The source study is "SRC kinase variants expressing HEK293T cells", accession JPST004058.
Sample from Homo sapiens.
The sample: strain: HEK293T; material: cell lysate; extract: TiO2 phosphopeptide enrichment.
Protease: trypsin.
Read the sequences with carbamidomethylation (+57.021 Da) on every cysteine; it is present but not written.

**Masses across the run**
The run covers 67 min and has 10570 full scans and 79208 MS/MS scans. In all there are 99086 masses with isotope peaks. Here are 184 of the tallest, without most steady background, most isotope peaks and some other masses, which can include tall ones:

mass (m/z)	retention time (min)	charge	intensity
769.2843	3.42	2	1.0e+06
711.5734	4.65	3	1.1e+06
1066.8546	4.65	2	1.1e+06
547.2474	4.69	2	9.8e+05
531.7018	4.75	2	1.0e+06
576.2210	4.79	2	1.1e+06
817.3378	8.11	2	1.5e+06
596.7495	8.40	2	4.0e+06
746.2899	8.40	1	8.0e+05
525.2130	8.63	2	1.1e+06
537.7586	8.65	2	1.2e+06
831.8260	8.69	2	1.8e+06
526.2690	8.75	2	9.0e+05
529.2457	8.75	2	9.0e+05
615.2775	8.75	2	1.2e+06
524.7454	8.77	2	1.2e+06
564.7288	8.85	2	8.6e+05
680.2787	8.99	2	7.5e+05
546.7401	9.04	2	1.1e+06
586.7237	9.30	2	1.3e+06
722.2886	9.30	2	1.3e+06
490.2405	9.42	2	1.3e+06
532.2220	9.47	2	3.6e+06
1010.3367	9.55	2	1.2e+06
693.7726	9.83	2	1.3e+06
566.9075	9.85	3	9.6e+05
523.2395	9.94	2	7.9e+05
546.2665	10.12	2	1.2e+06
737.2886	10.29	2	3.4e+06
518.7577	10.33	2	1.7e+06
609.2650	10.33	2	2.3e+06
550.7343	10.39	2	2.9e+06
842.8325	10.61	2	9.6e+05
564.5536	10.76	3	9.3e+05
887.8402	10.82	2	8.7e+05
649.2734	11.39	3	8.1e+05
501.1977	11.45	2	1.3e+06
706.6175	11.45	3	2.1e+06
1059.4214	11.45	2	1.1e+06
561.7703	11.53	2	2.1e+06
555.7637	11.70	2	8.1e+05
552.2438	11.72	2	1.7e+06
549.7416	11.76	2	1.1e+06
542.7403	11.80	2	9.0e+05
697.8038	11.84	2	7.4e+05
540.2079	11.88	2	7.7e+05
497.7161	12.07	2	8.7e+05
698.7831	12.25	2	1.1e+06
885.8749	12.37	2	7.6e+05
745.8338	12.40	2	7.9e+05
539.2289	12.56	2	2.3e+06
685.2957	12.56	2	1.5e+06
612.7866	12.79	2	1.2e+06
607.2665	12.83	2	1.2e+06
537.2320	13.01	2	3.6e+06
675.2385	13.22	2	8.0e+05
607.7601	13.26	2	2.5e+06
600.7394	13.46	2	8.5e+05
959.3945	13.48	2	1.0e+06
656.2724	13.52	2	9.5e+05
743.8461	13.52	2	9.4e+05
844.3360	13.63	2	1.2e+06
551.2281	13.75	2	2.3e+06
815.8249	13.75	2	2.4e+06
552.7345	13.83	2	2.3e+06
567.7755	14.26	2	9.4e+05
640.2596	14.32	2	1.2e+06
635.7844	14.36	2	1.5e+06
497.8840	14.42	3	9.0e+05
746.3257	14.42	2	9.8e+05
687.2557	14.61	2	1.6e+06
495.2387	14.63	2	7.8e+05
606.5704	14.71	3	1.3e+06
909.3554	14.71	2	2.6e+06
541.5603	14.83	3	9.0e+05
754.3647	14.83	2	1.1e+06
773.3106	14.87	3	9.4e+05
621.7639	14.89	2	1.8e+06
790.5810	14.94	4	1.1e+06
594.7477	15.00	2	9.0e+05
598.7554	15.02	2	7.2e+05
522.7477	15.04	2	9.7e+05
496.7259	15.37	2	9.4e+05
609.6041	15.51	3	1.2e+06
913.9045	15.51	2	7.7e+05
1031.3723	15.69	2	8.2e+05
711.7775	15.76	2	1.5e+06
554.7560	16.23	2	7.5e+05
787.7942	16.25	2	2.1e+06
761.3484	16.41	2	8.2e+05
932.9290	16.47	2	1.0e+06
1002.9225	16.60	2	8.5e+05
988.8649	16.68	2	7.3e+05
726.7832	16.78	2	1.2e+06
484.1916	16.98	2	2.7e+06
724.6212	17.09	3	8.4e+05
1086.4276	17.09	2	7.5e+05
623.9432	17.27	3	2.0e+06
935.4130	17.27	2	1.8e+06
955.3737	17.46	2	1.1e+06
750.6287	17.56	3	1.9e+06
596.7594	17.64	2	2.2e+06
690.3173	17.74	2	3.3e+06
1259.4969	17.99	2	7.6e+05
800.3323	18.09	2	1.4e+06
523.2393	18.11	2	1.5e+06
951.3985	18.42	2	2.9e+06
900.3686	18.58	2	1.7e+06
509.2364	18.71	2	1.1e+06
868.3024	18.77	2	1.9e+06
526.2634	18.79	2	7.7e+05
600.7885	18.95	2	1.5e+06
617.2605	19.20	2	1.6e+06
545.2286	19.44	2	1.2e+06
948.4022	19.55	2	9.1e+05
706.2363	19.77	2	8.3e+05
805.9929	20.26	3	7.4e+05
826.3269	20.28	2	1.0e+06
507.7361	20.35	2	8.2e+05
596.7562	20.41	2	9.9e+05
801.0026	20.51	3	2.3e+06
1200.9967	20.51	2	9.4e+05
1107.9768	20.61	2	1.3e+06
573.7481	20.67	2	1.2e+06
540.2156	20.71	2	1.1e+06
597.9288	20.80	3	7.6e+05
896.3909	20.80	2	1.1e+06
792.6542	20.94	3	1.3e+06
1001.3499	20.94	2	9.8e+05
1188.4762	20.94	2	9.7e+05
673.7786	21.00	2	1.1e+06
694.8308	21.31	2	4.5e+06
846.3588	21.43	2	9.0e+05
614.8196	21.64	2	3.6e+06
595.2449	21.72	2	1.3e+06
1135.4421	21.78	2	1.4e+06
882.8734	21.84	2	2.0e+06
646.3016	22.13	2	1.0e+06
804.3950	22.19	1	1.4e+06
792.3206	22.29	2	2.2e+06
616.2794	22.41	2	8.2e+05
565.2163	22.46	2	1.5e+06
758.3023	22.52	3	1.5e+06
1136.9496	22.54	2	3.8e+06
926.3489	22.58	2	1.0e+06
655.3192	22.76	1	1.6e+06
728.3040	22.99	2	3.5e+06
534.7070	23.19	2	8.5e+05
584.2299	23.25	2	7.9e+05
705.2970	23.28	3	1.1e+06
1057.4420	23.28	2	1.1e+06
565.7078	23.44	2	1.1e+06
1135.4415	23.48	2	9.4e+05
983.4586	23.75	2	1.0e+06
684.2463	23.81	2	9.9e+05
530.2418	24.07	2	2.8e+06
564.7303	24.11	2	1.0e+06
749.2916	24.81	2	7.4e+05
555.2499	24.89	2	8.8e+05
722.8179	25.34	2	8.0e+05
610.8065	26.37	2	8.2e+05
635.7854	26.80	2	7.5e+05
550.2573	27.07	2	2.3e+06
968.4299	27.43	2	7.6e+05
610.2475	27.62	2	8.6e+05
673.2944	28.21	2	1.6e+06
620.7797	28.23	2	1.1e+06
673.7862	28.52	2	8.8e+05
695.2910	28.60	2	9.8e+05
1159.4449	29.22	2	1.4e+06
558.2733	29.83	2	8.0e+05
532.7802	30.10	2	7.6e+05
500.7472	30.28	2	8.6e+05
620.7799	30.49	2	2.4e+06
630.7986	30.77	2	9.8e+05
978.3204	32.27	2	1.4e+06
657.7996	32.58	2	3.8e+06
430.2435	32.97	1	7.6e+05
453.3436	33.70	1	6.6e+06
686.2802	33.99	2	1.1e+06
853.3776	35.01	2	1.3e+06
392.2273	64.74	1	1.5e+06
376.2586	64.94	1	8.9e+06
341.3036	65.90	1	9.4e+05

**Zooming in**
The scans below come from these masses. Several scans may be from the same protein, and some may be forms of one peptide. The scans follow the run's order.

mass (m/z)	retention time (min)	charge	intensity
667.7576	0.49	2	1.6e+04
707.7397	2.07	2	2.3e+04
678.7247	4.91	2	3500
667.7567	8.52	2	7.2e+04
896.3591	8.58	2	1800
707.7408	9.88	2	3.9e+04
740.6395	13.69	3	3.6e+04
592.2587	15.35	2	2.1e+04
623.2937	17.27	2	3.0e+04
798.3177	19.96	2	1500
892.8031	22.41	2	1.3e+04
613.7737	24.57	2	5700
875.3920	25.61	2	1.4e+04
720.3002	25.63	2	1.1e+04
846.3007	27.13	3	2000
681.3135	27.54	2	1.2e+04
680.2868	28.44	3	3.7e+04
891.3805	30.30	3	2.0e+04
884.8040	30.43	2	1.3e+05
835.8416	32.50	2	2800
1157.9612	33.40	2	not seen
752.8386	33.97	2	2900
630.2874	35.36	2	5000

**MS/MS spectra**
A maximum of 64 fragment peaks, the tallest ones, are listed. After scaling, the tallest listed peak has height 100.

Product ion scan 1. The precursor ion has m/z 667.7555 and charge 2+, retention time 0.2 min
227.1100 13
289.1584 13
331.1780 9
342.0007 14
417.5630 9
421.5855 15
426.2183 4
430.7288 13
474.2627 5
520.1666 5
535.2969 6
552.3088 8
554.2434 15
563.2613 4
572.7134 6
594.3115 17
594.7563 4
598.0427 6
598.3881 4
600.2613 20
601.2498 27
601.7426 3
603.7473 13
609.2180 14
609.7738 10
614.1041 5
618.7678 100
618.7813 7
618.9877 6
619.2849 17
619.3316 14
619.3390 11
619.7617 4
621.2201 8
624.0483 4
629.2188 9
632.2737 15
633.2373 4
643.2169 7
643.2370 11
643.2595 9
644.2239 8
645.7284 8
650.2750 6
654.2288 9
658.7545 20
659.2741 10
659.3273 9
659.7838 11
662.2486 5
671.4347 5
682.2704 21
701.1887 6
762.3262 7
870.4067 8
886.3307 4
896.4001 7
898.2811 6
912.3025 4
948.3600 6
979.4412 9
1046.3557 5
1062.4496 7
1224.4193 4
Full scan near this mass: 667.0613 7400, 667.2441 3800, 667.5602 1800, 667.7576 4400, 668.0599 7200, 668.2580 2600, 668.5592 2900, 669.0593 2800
Putative peptide: SRSY[Phospho]S[Phospho]PAHNR
Match confidence: 0.65
Other candidates: S[Phospho]RSYS[Phospho]PAHNR (0.10); SRS[Phospho]YS[Phospho]PAHNR (0.05)
Same sequence; the site is what is uncertain.
What each peak is, taking the likeliest candidate: b2-NH3 at 227.11 | y2 at 289.16 | b3 at 331.18 | y3 at 426.22 | y5 at 594.31 | parent-H3PO4 2+ at 618.77 | b5-H3PO4 at 643.22 | parent-H2O 2+ at 658.75 | b8-H3PO4 at 948.36 | b8 at 1046.36

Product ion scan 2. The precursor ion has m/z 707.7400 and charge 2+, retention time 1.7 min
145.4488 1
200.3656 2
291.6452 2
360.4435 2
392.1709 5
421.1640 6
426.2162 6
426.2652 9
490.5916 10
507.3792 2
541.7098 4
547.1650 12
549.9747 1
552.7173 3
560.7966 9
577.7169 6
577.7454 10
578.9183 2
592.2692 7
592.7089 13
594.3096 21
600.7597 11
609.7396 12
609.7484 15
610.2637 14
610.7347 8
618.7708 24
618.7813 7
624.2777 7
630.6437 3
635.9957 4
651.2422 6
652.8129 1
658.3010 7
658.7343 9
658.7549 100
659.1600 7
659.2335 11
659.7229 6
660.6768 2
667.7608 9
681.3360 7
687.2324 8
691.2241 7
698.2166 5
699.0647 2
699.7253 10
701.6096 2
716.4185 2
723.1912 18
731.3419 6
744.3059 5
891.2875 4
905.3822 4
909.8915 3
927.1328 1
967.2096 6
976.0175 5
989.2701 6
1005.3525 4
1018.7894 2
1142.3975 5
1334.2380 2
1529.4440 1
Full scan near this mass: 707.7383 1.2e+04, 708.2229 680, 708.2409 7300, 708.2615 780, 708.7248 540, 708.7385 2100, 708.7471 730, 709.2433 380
Putative peptide: S[Phospho]RSY[Phospho]S[Phospho]PAHNR
Match confidence: 0.30
Other candidates: S[Phospho]RS[Phospho]Y[Phospho]SPAHNR (0.15); S[Phospho]RS[Phospho]YS[Phospho]PAHNR (0.10); SRS[Phospho]Y[Phospho]S[Phospho]PAHNR (0.05)
Same sequence; the site is what is uncertain.
What each peak is, taking the likeliest candidate: y3 at 426.22 | y5 at 594.31 | parent-H3PO4 2+ at 658.75 | b5-H3PO4 at 723.19 | b7-H3PO4 at 891.29 | b7 at 989.27 | b9-H3PO4 at 1142.40

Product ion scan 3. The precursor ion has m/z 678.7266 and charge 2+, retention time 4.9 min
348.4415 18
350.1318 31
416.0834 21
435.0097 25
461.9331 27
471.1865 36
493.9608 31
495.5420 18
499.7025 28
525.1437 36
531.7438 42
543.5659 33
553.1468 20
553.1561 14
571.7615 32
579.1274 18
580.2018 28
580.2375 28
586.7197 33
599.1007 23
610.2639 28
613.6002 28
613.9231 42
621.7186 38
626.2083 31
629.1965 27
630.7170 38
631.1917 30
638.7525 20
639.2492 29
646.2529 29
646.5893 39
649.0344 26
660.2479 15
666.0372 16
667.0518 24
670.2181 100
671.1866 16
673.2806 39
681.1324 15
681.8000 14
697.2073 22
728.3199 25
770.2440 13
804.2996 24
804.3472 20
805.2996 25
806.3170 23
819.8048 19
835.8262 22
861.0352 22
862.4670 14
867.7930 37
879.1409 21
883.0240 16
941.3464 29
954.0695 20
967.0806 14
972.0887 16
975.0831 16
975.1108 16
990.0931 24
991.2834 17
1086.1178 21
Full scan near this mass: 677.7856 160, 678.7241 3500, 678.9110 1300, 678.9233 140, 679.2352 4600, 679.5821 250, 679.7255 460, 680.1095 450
Putative peptide: DY[Phospho]GHGSY[Phospho]GGQR
Match confidence: 0.90
What each peak is: b3 at 416.08 | y8 2+ at 471.19 | y9 2+ at 499.70 | b4 at 553.15 | y5 at 660.25 | parent-NH3 2+ at 670.22 | b6 at 697.21 | y7 at 804.30 | y8 at 941.35

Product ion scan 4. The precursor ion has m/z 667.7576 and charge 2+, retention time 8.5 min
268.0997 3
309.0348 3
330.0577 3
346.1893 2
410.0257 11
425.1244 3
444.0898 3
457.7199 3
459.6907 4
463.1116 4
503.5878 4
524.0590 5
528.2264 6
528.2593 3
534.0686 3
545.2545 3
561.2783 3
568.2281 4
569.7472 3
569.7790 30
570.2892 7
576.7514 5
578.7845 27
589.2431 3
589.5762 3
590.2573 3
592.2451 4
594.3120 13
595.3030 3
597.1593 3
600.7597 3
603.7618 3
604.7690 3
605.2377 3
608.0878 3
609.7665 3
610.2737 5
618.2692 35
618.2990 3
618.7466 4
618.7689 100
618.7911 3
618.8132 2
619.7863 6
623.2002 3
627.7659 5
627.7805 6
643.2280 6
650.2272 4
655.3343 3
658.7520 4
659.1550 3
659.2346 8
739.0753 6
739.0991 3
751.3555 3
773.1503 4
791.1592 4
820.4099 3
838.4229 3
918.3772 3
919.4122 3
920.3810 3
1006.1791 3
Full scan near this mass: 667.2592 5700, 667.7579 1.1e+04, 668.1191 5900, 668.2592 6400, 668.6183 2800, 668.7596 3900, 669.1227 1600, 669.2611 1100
Putative peptide: SRSY[Phospho]S[Phospho]PAHNR
Match confidence: 0.25
Other candidates: S[Phospho]RSYS[Phospho]PAHNR (0.20)
Same sequence; the site is what is uncertain.
What each peak is, taking the likeliest candidate: y5 at 594.31 | parent-H3PO4 2+ at 618.77 | b5-H3PO4 at 643.23 | parent-H2O 2+ at 658.75 | parent-NH3 2+ at 659.23

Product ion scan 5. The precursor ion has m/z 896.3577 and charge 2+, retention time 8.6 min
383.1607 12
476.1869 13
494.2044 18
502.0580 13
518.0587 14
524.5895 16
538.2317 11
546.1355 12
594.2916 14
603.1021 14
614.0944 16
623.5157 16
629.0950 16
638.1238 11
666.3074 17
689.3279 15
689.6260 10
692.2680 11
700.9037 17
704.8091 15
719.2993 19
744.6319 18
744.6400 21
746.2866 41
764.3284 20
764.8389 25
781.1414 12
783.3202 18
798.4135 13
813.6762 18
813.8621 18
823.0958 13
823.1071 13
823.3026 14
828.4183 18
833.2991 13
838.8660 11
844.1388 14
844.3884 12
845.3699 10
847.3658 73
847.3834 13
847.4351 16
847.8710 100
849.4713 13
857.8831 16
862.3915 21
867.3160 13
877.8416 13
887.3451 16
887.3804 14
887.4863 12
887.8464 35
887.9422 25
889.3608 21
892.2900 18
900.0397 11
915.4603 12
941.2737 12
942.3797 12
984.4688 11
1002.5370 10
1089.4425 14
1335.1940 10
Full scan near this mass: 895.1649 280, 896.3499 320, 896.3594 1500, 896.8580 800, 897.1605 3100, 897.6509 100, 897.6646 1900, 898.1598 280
Putative peptide: S[Phospho]PTKT[Phospho]DPKNEEEEK
Match confidence: 0.55
Other candidates: S[Phospho]PT[Phospho]KTDPKNEEEEK (0.35)
Same sequence; the site is what is uncertain.
What each peak is, taking the likeliest candidate: b4-H2O at 476.19 | b4 at 494.20 | b6-H3PO4 at 692.27 | y11-H2O 2+ at 704.81 | y12 2+ at 764.33 | b13 2+ at 823.30 | parent-H3PO4 2+ at 847.37 | parent-H3PO4 2+ iso1 at 847.87 | parent-H2O 2+ at 887.35 | parent-NH3 2+ at 887.85 | y8-H2O at 984.47

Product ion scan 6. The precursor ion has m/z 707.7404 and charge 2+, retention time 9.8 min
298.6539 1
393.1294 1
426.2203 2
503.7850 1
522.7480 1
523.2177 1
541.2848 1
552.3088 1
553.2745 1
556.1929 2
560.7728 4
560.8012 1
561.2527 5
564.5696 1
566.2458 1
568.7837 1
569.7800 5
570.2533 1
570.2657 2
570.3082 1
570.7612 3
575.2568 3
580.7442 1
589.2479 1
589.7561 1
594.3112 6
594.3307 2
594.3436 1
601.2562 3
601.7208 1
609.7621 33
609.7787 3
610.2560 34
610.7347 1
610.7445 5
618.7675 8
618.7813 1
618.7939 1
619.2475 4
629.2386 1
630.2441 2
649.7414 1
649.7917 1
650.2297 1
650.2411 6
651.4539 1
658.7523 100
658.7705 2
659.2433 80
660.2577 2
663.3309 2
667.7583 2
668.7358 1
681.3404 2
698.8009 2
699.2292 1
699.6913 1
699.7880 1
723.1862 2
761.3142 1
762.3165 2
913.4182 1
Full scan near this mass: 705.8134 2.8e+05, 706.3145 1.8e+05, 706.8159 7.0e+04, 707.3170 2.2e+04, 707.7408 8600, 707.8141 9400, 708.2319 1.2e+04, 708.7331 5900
Putative peptide: S[Phospho]RS[Phospho]YS[Phospho]PAHNR
Match confidence: 0.45
Other candidates: S[Phospho]RSY[Phospho]S[Phospho]PAHNR (0.35)
Same sequence; the site is what is uncertain.
What each peak is, taking the likeliest candidate: b3-H3PO4 at 393.13 | y3 at 426.22 | b4-H3PO4 at 556.19 | y9-H3PO4 2+ at 575.26 | y5 at 594.31 | parent-H3PO4 2+ at 658.75 | y6-H3PO4 at 663.33 | parent-NH3 2+ at 699.23 | b5-H3PO4 at 723.19 | y6 at 761.31

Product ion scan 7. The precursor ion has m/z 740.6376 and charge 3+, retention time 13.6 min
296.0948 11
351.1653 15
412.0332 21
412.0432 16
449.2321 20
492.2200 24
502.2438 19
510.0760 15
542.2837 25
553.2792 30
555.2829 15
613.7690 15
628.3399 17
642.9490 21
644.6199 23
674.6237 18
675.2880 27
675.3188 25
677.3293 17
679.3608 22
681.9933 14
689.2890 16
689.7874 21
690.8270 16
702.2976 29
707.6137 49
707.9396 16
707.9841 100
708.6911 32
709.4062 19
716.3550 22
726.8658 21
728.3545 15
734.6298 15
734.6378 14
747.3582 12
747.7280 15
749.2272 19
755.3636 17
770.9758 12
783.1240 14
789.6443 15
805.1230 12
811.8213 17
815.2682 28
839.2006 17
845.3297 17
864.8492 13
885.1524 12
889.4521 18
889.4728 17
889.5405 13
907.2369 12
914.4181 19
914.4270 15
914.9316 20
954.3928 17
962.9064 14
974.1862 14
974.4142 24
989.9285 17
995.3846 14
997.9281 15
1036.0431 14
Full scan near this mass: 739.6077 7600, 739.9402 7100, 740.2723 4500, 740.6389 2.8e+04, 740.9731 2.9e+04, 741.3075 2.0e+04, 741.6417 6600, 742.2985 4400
Putative peptide: unidentified

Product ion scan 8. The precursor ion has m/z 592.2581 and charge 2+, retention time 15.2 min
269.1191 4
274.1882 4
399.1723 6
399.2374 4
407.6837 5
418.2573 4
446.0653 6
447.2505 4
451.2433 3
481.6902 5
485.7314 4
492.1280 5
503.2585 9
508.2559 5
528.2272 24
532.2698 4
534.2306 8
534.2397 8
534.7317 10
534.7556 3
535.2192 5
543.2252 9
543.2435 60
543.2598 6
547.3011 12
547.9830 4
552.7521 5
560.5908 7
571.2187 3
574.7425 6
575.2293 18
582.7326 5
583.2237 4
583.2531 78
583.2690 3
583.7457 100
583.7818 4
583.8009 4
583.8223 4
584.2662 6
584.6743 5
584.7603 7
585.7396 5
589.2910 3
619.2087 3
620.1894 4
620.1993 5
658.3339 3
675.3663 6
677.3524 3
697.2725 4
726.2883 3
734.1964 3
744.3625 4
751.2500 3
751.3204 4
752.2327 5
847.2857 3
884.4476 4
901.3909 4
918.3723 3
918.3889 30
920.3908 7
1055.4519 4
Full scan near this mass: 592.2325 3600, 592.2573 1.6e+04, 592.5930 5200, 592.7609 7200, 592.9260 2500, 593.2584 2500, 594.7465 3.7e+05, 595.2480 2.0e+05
Putative peptide: QHY[Phospho]QMIQR
Match confidence: 0.99
What each peak is: y3-NH3 at 399.24 | b3-NH3 at 492.13 | y7 2+ at 528.23 | y4 at 547.30 | parent-H2O 2+ at 583.25 | parent-NH3 2+ at 583.75 | b4-NH3 at 620.19 | y5-NH3 at 658.33 | y5 at 675.37 | y6 at 918.39 | y7 at 1055.45

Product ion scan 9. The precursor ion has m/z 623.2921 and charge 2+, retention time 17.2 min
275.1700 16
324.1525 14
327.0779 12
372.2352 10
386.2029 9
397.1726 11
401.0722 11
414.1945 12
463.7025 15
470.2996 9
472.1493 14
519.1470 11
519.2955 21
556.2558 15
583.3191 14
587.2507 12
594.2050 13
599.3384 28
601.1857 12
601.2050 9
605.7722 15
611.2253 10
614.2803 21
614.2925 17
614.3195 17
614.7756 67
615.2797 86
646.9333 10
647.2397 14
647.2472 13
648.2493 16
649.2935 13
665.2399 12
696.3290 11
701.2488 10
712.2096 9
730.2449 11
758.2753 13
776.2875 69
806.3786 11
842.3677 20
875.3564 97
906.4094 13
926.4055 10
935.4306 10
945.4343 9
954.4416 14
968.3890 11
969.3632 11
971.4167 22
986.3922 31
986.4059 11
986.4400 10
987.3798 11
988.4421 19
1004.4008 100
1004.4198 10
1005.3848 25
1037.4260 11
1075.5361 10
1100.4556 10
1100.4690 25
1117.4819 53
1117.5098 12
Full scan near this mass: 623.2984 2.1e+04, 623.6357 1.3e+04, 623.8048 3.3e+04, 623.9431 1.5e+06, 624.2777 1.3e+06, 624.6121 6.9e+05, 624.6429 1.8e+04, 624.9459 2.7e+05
Putative peptide: KLEVEY[Phospho]EQK
Match confidence: 0.99
What each peak is: y2 at 275.17 | y3-H2O at 386.20 | b4 at 470.30 | VEY[Phospho] internal at 472.15 | b5 at 599.34 | parent-H2O 2+ at 614.29 | parent-NH3 2+ at 614.78 | parent-NH3 2+ iso1 at 615.28 | y4 at 647.25 | y5-H2O at 758.28 | y5 at 776.29 | b6 at 842.37 | y6 at 875.36 | b7 at 971.42 | y7-H2O at 986.39 | y7-NH3 at 987.38 | y7 at 1004.40 | y8-NH3 at 1100.46 | y8 at 1117.48

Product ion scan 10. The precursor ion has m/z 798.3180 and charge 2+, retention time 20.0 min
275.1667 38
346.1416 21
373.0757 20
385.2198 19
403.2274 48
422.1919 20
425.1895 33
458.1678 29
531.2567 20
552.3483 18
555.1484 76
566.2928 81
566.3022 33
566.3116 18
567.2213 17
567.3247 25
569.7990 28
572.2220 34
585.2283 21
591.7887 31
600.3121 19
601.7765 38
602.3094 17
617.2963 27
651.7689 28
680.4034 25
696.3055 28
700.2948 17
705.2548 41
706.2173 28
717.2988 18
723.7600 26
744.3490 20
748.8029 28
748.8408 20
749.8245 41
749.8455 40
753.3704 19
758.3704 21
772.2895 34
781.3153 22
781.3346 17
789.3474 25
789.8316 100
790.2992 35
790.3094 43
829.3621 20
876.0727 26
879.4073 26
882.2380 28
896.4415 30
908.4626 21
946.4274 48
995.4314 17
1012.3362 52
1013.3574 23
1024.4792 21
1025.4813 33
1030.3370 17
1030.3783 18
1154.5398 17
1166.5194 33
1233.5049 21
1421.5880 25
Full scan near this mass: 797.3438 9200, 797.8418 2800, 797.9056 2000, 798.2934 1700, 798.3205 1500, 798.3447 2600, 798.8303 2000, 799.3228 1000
Putative peptide: EY[Phospho]AEDDNIYQQK
Match confidence: 0.90
What each peak is: y2 at 275.17 | b2 at 373.08 | y3-H2O at 385.22 | y3 at 403.23 | b4-H2O at 555.15 | y4 at 566.29 | y7 at 908.46 | b8-H2O at 1012.34 | b8 at 1030.34

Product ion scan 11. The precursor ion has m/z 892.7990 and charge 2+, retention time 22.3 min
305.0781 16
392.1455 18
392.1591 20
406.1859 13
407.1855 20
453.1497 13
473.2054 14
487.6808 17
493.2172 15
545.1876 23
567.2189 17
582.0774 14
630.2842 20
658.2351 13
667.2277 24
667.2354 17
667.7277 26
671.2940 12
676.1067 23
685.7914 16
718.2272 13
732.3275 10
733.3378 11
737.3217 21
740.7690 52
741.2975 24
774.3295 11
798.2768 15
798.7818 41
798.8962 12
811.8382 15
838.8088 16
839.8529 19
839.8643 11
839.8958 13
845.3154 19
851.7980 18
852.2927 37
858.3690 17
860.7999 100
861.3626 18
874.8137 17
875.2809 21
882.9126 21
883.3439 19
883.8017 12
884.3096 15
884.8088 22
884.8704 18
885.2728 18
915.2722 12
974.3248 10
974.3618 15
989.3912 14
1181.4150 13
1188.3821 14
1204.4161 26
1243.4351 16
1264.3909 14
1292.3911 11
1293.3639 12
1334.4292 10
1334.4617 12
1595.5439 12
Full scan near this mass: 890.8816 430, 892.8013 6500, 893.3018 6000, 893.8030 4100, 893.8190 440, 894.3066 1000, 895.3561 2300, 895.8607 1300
Putative peptide: [Acetyl]-M[Oxidation]DFEDDY[Phospho]THSACR
Match confidence: 0.98
What each peak is: b2 at 305.08 | DFE internal at 392.15 | y3 at 406.19 | y7 2+ at 487.68 | y4 at 493.22 | y8 2+ at 545.19 | y5 at 630.28 | y10-H2O 2+ at 658.24 | y10 2+ at 667.23 | y10 2+ iso1 at 667.73 | y11 2+ at 740.77 | y12 2+ at 798.28 | parent-CH4SO 2+ at 860.80 | parent-H2O 2+ at 883.80 | parent-H2O 2+ iso1 at 884.31 | parent-H2O 2+ iso2 at 884.81 | y7 at 974.36 | y9 at 1204.42 | a9 at 1264.39 | b9 at 1292.39 | y12 at 1595.54

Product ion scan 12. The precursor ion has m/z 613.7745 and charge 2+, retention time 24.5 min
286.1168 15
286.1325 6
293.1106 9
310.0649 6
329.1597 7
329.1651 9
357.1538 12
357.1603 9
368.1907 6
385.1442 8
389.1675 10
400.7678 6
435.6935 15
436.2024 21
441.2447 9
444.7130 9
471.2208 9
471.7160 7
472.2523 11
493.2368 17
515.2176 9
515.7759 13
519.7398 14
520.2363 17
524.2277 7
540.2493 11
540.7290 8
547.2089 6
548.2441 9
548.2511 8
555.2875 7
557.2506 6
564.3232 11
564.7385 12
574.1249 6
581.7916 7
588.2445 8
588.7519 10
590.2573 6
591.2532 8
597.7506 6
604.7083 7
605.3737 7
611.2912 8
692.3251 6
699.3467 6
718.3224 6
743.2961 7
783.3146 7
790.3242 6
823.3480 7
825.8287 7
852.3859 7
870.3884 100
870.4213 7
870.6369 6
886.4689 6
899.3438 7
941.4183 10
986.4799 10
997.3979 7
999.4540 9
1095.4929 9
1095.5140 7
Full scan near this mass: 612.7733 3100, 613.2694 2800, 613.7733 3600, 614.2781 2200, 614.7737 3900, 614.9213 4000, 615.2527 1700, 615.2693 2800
Putative peptide: MGPAPGQGLY[Phospho]R
Match confidence: 0.99
What each peak is: b3 at 286.12 | a4 at 329.17 | b4 at 357.16 | y7 2+ at 435.69 | b5-H2O at 436.20 | y8 2+ at 471.22 | y9 2+ at 519.74 | y9 2+ iso1 at 520.24 | y10 2+ at 548.25 | y4 at 588.24 | y7 at 870.39 | y8 at 941.42 | y10 at 1095.49

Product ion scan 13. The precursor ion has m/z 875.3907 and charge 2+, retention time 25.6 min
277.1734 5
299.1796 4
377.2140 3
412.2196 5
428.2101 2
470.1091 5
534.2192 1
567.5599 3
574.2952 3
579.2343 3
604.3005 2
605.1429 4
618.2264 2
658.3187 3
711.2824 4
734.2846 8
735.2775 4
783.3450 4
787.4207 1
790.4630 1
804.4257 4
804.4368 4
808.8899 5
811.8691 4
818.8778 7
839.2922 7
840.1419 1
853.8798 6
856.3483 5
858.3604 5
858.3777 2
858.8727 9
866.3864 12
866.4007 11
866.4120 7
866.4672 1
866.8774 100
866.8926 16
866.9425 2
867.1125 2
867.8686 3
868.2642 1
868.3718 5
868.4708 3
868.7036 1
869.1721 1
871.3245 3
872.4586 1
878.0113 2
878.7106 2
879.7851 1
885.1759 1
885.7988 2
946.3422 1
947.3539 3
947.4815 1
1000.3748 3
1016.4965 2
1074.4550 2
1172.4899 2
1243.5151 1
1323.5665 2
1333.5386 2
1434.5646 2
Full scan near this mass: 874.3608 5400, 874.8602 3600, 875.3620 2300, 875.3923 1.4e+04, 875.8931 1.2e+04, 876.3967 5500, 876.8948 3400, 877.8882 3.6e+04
Putative peptide: QGLETFKPDY[Phospho]SEQK
Match confidence: 0.65
Other candidates: QGLETFKPDYS[Phospho]EQK (0.20)
Same sequence; the site is what is uncertain.
What each peak is, taking the likeliest candidate: TFK internal at 377.21 | b4 at 428.21 | b6-H2O at 658.32 | y5 at 734.28 | b7 at 804.43 | parent-H2O 2+ at 866.39 | parent-NH3 2+ at 866.88 | y7 at 946.34 | b9 at 1016.50 | y8 at 1074.46 | y11-NH3 at 1434.56

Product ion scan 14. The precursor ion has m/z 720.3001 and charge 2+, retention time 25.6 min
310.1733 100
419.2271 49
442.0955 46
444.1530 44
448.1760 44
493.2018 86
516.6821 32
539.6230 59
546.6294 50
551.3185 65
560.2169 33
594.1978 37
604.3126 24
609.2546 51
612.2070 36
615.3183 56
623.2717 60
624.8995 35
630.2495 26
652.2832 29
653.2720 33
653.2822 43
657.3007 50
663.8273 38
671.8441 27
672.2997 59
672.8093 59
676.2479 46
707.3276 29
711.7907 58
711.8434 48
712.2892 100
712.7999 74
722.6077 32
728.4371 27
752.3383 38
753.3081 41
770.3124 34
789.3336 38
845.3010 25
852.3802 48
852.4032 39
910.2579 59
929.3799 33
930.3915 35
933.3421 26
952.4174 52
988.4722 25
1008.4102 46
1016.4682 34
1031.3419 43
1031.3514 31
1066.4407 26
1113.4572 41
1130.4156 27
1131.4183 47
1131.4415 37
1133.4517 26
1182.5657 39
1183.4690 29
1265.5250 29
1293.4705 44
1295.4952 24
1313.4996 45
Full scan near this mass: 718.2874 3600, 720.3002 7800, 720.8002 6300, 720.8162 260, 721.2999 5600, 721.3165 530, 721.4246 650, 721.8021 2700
Putative peptide: KESY[Phospho]SIY[Phospho]VYK
Match confidence: 0.80
Other candidates: KES[Phospho]YSIY[Phospho]VYK (0.05)
Same sequence; the site is what is uncertain.
What each peak is, taking the likeliest candidate: y2 at 310.17 | y4 at 652.28 | parent-NH3 2+ at 711.79 | b6-H2O at 770.31 | y6 at 852.38 | b7 at 1031.35 | b8 at 1130.42 | b9 at 1293.47

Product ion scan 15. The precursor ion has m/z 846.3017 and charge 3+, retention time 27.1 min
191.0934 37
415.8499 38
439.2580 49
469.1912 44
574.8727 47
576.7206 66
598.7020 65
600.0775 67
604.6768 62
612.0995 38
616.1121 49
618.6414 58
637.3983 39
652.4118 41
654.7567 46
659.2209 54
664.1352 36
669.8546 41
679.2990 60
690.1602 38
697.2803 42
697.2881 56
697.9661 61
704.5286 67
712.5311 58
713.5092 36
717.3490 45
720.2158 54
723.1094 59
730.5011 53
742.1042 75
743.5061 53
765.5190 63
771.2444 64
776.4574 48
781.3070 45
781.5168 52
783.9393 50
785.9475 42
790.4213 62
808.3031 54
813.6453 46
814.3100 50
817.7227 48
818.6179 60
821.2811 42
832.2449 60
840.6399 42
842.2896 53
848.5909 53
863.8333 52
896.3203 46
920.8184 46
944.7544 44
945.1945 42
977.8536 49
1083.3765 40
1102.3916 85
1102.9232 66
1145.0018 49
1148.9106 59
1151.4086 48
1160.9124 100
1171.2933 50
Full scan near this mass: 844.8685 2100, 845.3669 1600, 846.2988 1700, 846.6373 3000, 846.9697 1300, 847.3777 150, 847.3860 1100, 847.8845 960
Putative peptide: SMDSYLNQSY[Phospho]GMDNHS[Phospho]GGGGGSR
Match confidence: 0.20
Other candidates: SMDSYLNQSYGMDNHS[Phospho]GGGGGS[Phospho]R (0.10); SMDSY[Phospho]LNQSY[Phospho]GMDNHSGGGGGSR (0.05)
Same sequence; the site is what is uncertain.
What each peak is, taking the likeliest candidate: b6 at 697.29 | parent-H3PO4 3+ at 813.65 | parent-NH3 3+ at 840.64 | y17 2+ at 920.82 | y20 2+ at 1102.39 | y21-NH3 2+ at 1151.41

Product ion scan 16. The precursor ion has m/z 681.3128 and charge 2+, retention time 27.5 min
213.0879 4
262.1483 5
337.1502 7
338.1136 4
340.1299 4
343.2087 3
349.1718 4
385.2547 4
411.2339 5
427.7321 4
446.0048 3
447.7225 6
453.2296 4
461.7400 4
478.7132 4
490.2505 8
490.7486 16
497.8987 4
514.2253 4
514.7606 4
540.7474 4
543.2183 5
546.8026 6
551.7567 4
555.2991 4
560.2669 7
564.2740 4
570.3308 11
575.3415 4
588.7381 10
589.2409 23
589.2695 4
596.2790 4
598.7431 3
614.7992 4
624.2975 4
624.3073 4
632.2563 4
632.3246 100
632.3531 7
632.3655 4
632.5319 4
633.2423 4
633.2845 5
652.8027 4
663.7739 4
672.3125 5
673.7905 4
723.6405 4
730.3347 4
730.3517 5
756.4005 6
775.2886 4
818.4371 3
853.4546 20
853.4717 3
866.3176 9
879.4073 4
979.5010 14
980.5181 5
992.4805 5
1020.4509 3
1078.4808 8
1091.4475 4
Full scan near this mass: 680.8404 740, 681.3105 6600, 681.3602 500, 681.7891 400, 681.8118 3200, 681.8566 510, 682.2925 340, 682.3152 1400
Putative peptide: GGGLGS[Phospho]PGEGGALPR
Match confidence: 0.99
What each peak is: LGS[Phospho] internal at 338.11 | y3 at 385.25 | y10-H3PO4 2+ at 461.74 | y11-H3PO4 2+ at 490.25 | y12-H3PO4 2+ at 546.80 | y6 at 570.33 | y13 2+ at 624.30 | parent-H3PO4 2+ at 632.32 | y14 2+ at 652.80 | parent-H2O 2+ at 672.31 | y8 at 756.40 | y9 at 853.45 | b12-H3PO4 at 879.41 | y11-H3PO4 at 979.50 | b13-H3PO4 at 992.48 | y10 at 1020.45

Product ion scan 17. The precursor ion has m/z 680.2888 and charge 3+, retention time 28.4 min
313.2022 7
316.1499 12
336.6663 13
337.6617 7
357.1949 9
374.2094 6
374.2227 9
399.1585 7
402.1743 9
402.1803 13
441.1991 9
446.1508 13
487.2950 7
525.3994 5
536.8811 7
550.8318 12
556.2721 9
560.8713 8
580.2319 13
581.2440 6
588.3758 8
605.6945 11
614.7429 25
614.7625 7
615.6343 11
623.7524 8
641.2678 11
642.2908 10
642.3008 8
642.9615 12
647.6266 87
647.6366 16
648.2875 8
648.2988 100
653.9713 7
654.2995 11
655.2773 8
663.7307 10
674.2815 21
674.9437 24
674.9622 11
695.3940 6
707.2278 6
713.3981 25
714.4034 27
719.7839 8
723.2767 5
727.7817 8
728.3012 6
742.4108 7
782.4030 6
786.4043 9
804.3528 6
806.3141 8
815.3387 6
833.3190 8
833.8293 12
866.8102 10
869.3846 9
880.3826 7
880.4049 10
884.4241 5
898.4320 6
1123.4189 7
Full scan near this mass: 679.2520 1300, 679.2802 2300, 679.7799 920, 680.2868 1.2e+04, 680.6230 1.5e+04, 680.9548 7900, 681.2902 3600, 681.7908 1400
Putative peptide: RRDEDMLY[Phospho]S[Phospho]PELAQR
Match confidence: 0.99
What each peak is: y6 2+ at 357.19 | y3 at 374.21 | b6 2+ at 402.17 | y4 at 487.30 | b8 2+ at 580.23 | b9-H3PO4 2+ at 614.74 | parent-H3PO4 3+ at 647.63 | b5-H2O at 654.30 | b5-NH3 at 655.28 | b9 2+ at 663.73 | parent-H2O 3+ at 674.28 | y6-H2O at 695.39 | y6 at 713.40 | b11-H3PO4 2+ at 727.78 | y7-H3PO4 at 782.40 | y12 2+ at 806.31 | b12 2+ at 833.32 | y7 at 880.38 | b7-H2O at 898.43 | y8 at 1123.42

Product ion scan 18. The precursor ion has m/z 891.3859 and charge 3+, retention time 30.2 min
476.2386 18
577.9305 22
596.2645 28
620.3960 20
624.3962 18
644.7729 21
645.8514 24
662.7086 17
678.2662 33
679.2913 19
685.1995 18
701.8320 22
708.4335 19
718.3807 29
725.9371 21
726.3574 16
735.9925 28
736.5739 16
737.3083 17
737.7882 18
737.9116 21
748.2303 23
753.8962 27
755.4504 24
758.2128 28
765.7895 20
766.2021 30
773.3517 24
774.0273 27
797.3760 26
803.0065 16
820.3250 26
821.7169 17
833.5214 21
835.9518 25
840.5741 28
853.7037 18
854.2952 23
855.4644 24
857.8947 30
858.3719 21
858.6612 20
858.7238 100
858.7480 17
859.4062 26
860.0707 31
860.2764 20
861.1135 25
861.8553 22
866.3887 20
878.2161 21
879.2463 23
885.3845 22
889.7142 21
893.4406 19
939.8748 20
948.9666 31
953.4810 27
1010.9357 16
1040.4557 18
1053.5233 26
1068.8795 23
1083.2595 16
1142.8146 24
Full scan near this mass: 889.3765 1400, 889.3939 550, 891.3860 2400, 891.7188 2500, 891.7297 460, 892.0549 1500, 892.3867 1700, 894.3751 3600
Putative peptide: no confident match

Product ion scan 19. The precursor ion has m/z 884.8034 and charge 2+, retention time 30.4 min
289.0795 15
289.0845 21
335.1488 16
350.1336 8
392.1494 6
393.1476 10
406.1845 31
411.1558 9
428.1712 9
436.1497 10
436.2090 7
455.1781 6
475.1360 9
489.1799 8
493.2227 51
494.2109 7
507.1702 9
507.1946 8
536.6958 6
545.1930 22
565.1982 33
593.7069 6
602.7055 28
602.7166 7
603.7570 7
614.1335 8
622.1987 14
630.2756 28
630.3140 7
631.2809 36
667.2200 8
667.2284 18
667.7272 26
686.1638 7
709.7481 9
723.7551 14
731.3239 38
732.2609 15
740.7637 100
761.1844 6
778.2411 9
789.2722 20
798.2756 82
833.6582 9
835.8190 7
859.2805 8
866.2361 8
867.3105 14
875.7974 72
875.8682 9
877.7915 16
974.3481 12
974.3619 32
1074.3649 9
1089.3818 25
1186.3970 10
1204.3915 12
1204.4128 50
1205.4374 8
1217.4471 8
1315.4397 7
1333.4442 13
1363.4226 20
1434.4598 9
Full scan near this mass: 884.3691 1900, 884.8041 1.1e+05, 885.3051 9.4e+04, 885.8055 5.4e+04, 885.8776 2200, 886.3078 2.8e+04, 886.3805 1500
Against scan 11, this peptide measures about 15.99 Da lighter. The peaks in common include that scan's y4, y5, y7, y8 2+, y9, y10 2+, y11 2+ and y12 2+. Shifted by that mass: that scan's b2 to 289.08.
Putative peptide: [Acetyl]-MDFEDDY[Phospho]THSACR
Match confidence: 0.99
What each peak is: b2 at 289.08 | y2 at 335.15 | y3 at 406.18 | b3 at 436.15 | y4 at 493.22 | DFED internal at 507.17 | y8 2+ at 545.19 | b4 at 565.20 | y9-H2O 2+ at 593.71 | y9 2+ at 602.71 | y5 at 630.28 | y10 2+ at 667.23 | y10 2+ iso1 at 667.73 | y6 at 731.32 | y11 2+ at 740.76 | y12-H2O 2+ at 789.27 | y12 2+ at 798.28 | parent-H3PO4 2+ at 835.82 | parent-H2O 2+ at 875.80 | y7 at 974.35 | y8 at 1089.38 | y9-H2O at 1186.40 | y9 at 1204.41 | y10-H2O at 1315.44 | y10 at 1333.44 | b10 at 1363.42 | b11 at 1434.46

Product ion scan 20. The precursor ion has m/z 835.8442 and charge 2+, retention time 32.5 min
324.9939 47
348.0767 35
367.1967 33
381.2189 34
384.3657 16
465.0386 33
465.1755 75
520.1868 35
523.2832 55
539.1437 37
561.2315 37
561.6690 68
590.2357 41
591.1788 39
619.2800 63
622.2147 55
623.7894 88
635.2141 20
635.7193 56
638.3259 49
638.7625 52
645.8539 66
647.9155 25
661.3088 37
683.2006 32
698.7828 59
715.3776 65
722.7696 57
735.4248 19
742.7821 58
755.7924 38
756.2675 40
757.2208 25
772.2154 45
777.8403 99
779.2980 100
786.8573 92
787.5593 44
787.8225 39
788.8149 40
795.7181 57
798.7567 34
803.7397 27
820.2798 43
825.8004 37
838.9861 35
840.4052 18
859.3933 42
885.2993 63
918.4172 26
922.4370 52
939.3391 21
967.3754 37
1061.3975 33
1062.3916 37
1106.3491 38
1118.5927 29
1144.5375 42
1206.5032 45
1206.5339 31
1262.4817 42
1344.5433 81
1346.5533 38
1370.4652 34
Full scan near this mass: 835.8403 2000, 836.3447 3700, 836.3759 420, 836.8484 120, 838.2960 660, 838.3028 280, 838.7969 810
Putative peptide: LPSS[Phospho]PVY[Phospho]EDAASFK
Match confidence: 0.75
Other candidates: LPS[Phospho]SPVY[Phospho]EDAASFK (0.10)
Same sequence; the site is what is uncertain.
What each peak is, taking the likeliest candidate: b4-H3PO4 at 367.20 | y3 at 381.22 | b4 at 465.18 | y5 at 523.28 | y6 at 638.33 | b6 at 661.31 | y13 2+ at 779.30 | parent-H3PO4 2+ at 786.86 | y10 at 1206.50

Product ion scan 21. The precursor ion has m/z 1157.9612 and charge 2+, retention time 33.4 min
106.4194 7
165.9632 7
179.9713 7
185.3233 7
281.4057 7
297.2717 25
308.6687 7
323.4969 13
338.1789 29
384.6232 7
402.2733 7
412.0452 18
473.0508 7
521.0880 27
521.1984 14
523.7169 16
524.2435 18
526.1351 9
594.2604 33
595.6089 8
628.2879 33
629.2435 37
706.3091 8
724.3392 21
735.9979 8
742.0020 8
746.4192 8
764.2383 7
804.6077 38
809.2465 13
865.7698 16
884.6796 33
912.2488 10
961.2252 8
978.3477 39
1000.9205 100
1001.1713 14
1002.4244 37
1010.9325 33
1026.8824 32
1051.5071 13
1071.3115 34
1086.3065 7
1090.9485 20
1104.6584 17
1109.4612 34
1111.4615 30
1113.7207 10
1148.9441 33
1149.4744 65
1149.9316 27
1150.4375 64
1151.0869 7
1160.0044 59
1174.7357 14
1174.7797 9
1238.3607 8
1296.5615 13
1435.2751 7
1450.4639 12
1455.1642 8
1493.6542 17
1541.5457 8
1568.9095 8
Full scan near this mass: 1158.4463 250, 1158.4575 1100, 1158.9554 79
Putative peptide: GPVSGTEPEPVY[Phospho]S[Phospho]MEAADYR
Match confidence: 0.50
What each peak is: y2 at 338.18 | y4 at 524.24 | b7 at 628.29 | y6-H2O at 706.31 | y6 at 724.34 | parent-H2O 2+ at 1148.94

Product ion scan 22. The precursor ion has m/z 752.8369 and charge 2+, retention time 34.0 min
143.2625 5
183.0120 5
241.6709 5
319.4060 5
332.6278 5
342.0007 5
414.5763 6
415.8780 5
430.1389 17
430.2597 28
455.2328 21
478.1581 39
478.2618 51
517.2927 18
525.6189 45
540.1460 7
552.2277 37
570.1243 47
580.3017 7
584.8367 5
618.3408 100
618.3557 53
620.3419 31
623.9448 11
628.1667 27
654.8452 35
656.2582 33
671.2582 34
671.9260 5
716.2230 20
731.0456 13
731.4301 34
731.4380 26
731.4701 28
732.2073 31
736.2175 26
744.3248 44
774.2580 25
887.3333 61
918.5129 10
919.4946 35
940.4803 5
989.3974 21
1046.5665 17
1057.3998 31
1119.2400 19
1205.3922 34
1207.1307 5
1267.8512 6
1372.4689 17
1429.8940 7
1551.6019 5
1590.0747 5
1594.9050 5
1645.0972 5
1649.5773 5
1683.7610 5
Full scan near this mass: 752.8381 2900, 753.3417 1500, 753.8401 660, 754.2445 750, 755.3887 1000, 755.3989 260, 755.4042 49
Putative peptide: S[Phospho]EYQWITSPSVK
Match confidence: 0.60
Other candidates: SEY[Phospho]QWITSPSVK (0.30)
Same sequence; the site is what is uncertain.
What each peak is, taking the likeliest candidate: y4 at 430.26 | y5 at 517.29 | y6 at 618.34 | y7 at 731.43 | parent-NH3 2+ at 744.32 | b5 at 774.26 | b6 at 887.33 | b8-H2O at 1057.40

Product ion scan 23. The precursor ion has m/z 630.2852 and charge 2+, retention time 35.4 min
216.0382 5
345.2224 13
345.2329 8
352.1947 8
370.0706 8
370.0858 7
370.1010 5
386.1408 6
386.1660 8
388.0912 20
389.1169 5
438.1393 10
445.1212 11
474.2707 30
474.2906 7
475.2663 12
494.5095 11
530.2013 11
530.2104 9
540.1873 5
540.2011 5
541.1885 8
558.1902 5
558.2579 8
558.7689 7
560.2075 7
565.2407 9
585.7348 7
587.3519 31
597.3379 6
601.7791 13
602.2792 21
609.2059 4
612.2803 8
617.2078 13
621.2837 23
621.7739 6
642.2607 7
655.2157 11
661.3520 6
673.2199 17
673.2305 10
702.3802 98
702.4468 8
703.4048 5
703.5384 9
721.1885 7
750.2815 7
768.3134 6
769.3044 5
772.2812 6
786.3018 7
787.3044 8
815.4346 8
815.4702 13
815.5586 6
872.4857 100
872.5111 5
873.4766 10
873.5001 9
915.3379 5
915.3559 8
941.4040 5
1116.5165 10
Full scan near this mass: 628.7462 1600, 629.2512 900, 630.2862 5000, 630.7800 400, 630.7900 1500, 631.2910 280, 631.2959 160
Putative peptide: GSY[Phospho]GLDLEAVR
Match confidence: 0.99
What each peak is: y3 at 345.22 | b3-H2O at 370.09 | b3 at 388.09 | y4 at 474.27 | a5 at 530.20 | b5-H2O at 540.19 | b5 at 558.19 | y9 2+ at 558.26 | y5 at 587.35 | y10 2+ at 601.78 | parent-H2O 2+ at 621.28 | parent-NH3 2+ at 621.77 | b6-H2O at 655.22 | b6 at 673.22 | y6 at 702.38 | b7 at 786.30 | y7 at 815.47 | y8 at 872.49 | b8 at 915.36

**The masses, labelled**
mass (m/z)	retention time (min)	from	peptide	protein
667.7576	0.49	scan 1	SRSY[Phospho]S[Phospho]PAHNR (uncertain)	THRAP3, if the peptide is right
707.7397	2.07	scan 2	S[Phospho]RSY[Phospho]S[Phospho]PAHNR (only a guess)	THRAP3, if the peptide is right
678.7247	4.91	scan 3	DY[Phospho]GHGSY[Phospho]GGQR	ZNF326
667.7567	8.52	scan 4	SRSY[Phospho]S[Phospho]PAHNR (only a guess)	THRAP3, if the peptide is right
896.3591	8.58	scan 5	S[Phospho]PTKT[Phospho]DPKNEEEEK (site uncertain)	ZNF326
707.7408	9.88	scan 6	S[Phospho]RS[Phospho]YS[Phospho]PAHNR (only a guess)	THRAP3, if the peptide is right
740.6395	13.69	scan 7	unassigned	-
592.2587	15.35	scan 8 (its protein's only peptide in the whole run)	QHY[Phospho]QMIQR	DGKZ (rests on one peptide)
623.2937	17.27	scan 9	KLEVEY[Phospho]EQK	WBP11
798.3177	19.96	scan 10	EY[Phospho]AEDDNIYQQK	OTUB1
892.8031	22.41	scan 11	[Acetyl]-M[Oxidation]DFEDDY[Phospho]THSACR	ZNF326
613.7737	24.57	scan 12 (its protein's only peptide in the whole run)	MGPAPGQGLY[Phospho]R	SMARCD1 (rests on one peptide)
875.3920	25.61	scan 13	QGLETFKPDY[Phospho]SEQK (site uncertain)	NUFIP2
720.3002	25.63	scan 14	KESY[Phospho]SIY[Phospho]VYK (site uncertain)	H2BC26 (or a close relative)
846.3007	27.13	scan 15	SMDSYLNQSY[Phospho]GMDNHS[Phospho]GGGGGSR (only a guess)	ZNF326, if the peptide is right
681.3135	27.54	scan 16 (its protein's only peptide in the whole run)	GGGLGS[Phospho]PGEGGALPR	CTU1 (rests on one peptide)
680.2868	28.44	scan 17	RRDEDMLY[Phospho]S[Phospho]PELAQR	WBP11
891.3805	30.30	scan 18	unassigned	-
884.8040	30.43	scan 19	[Acetyl]-MDFEDDY[Phospho]THSACR	ZNF326
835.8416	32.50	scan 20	LPSS[Phospho]PVY[Phospho]EDAASFK (site uncertain)	CTTN
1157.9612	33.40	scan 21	GPVSGTEPEPVY[Phospho]S[Phospho]MEAADYR (only a guess)	CTTN, if the peptide is right
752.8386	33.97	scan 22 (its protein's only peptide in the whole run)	S[Phospho]EYQWITSPSVK (site uncertain)	CEP78 (rests on one peptide)
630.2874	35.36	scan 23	GSY[Phospho]GLDLEAVR	INPPL1

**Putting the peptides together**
- Scans 3, 5, 11 and 19: 3 peptides of DBIRD complex subunit ZNF326 (ZNF326, Q5BKZ1). These scans cover residues 1-13, 37-47 and 270-283 of its 582 residues. Scan 15 may belong here too.
- Scans 9 and 17: 2 peptides of WW domain-binding protein 11 (WBP11, Q9Y2W2). These scans cover residues 109-117 and 229-243 of its 641 residues.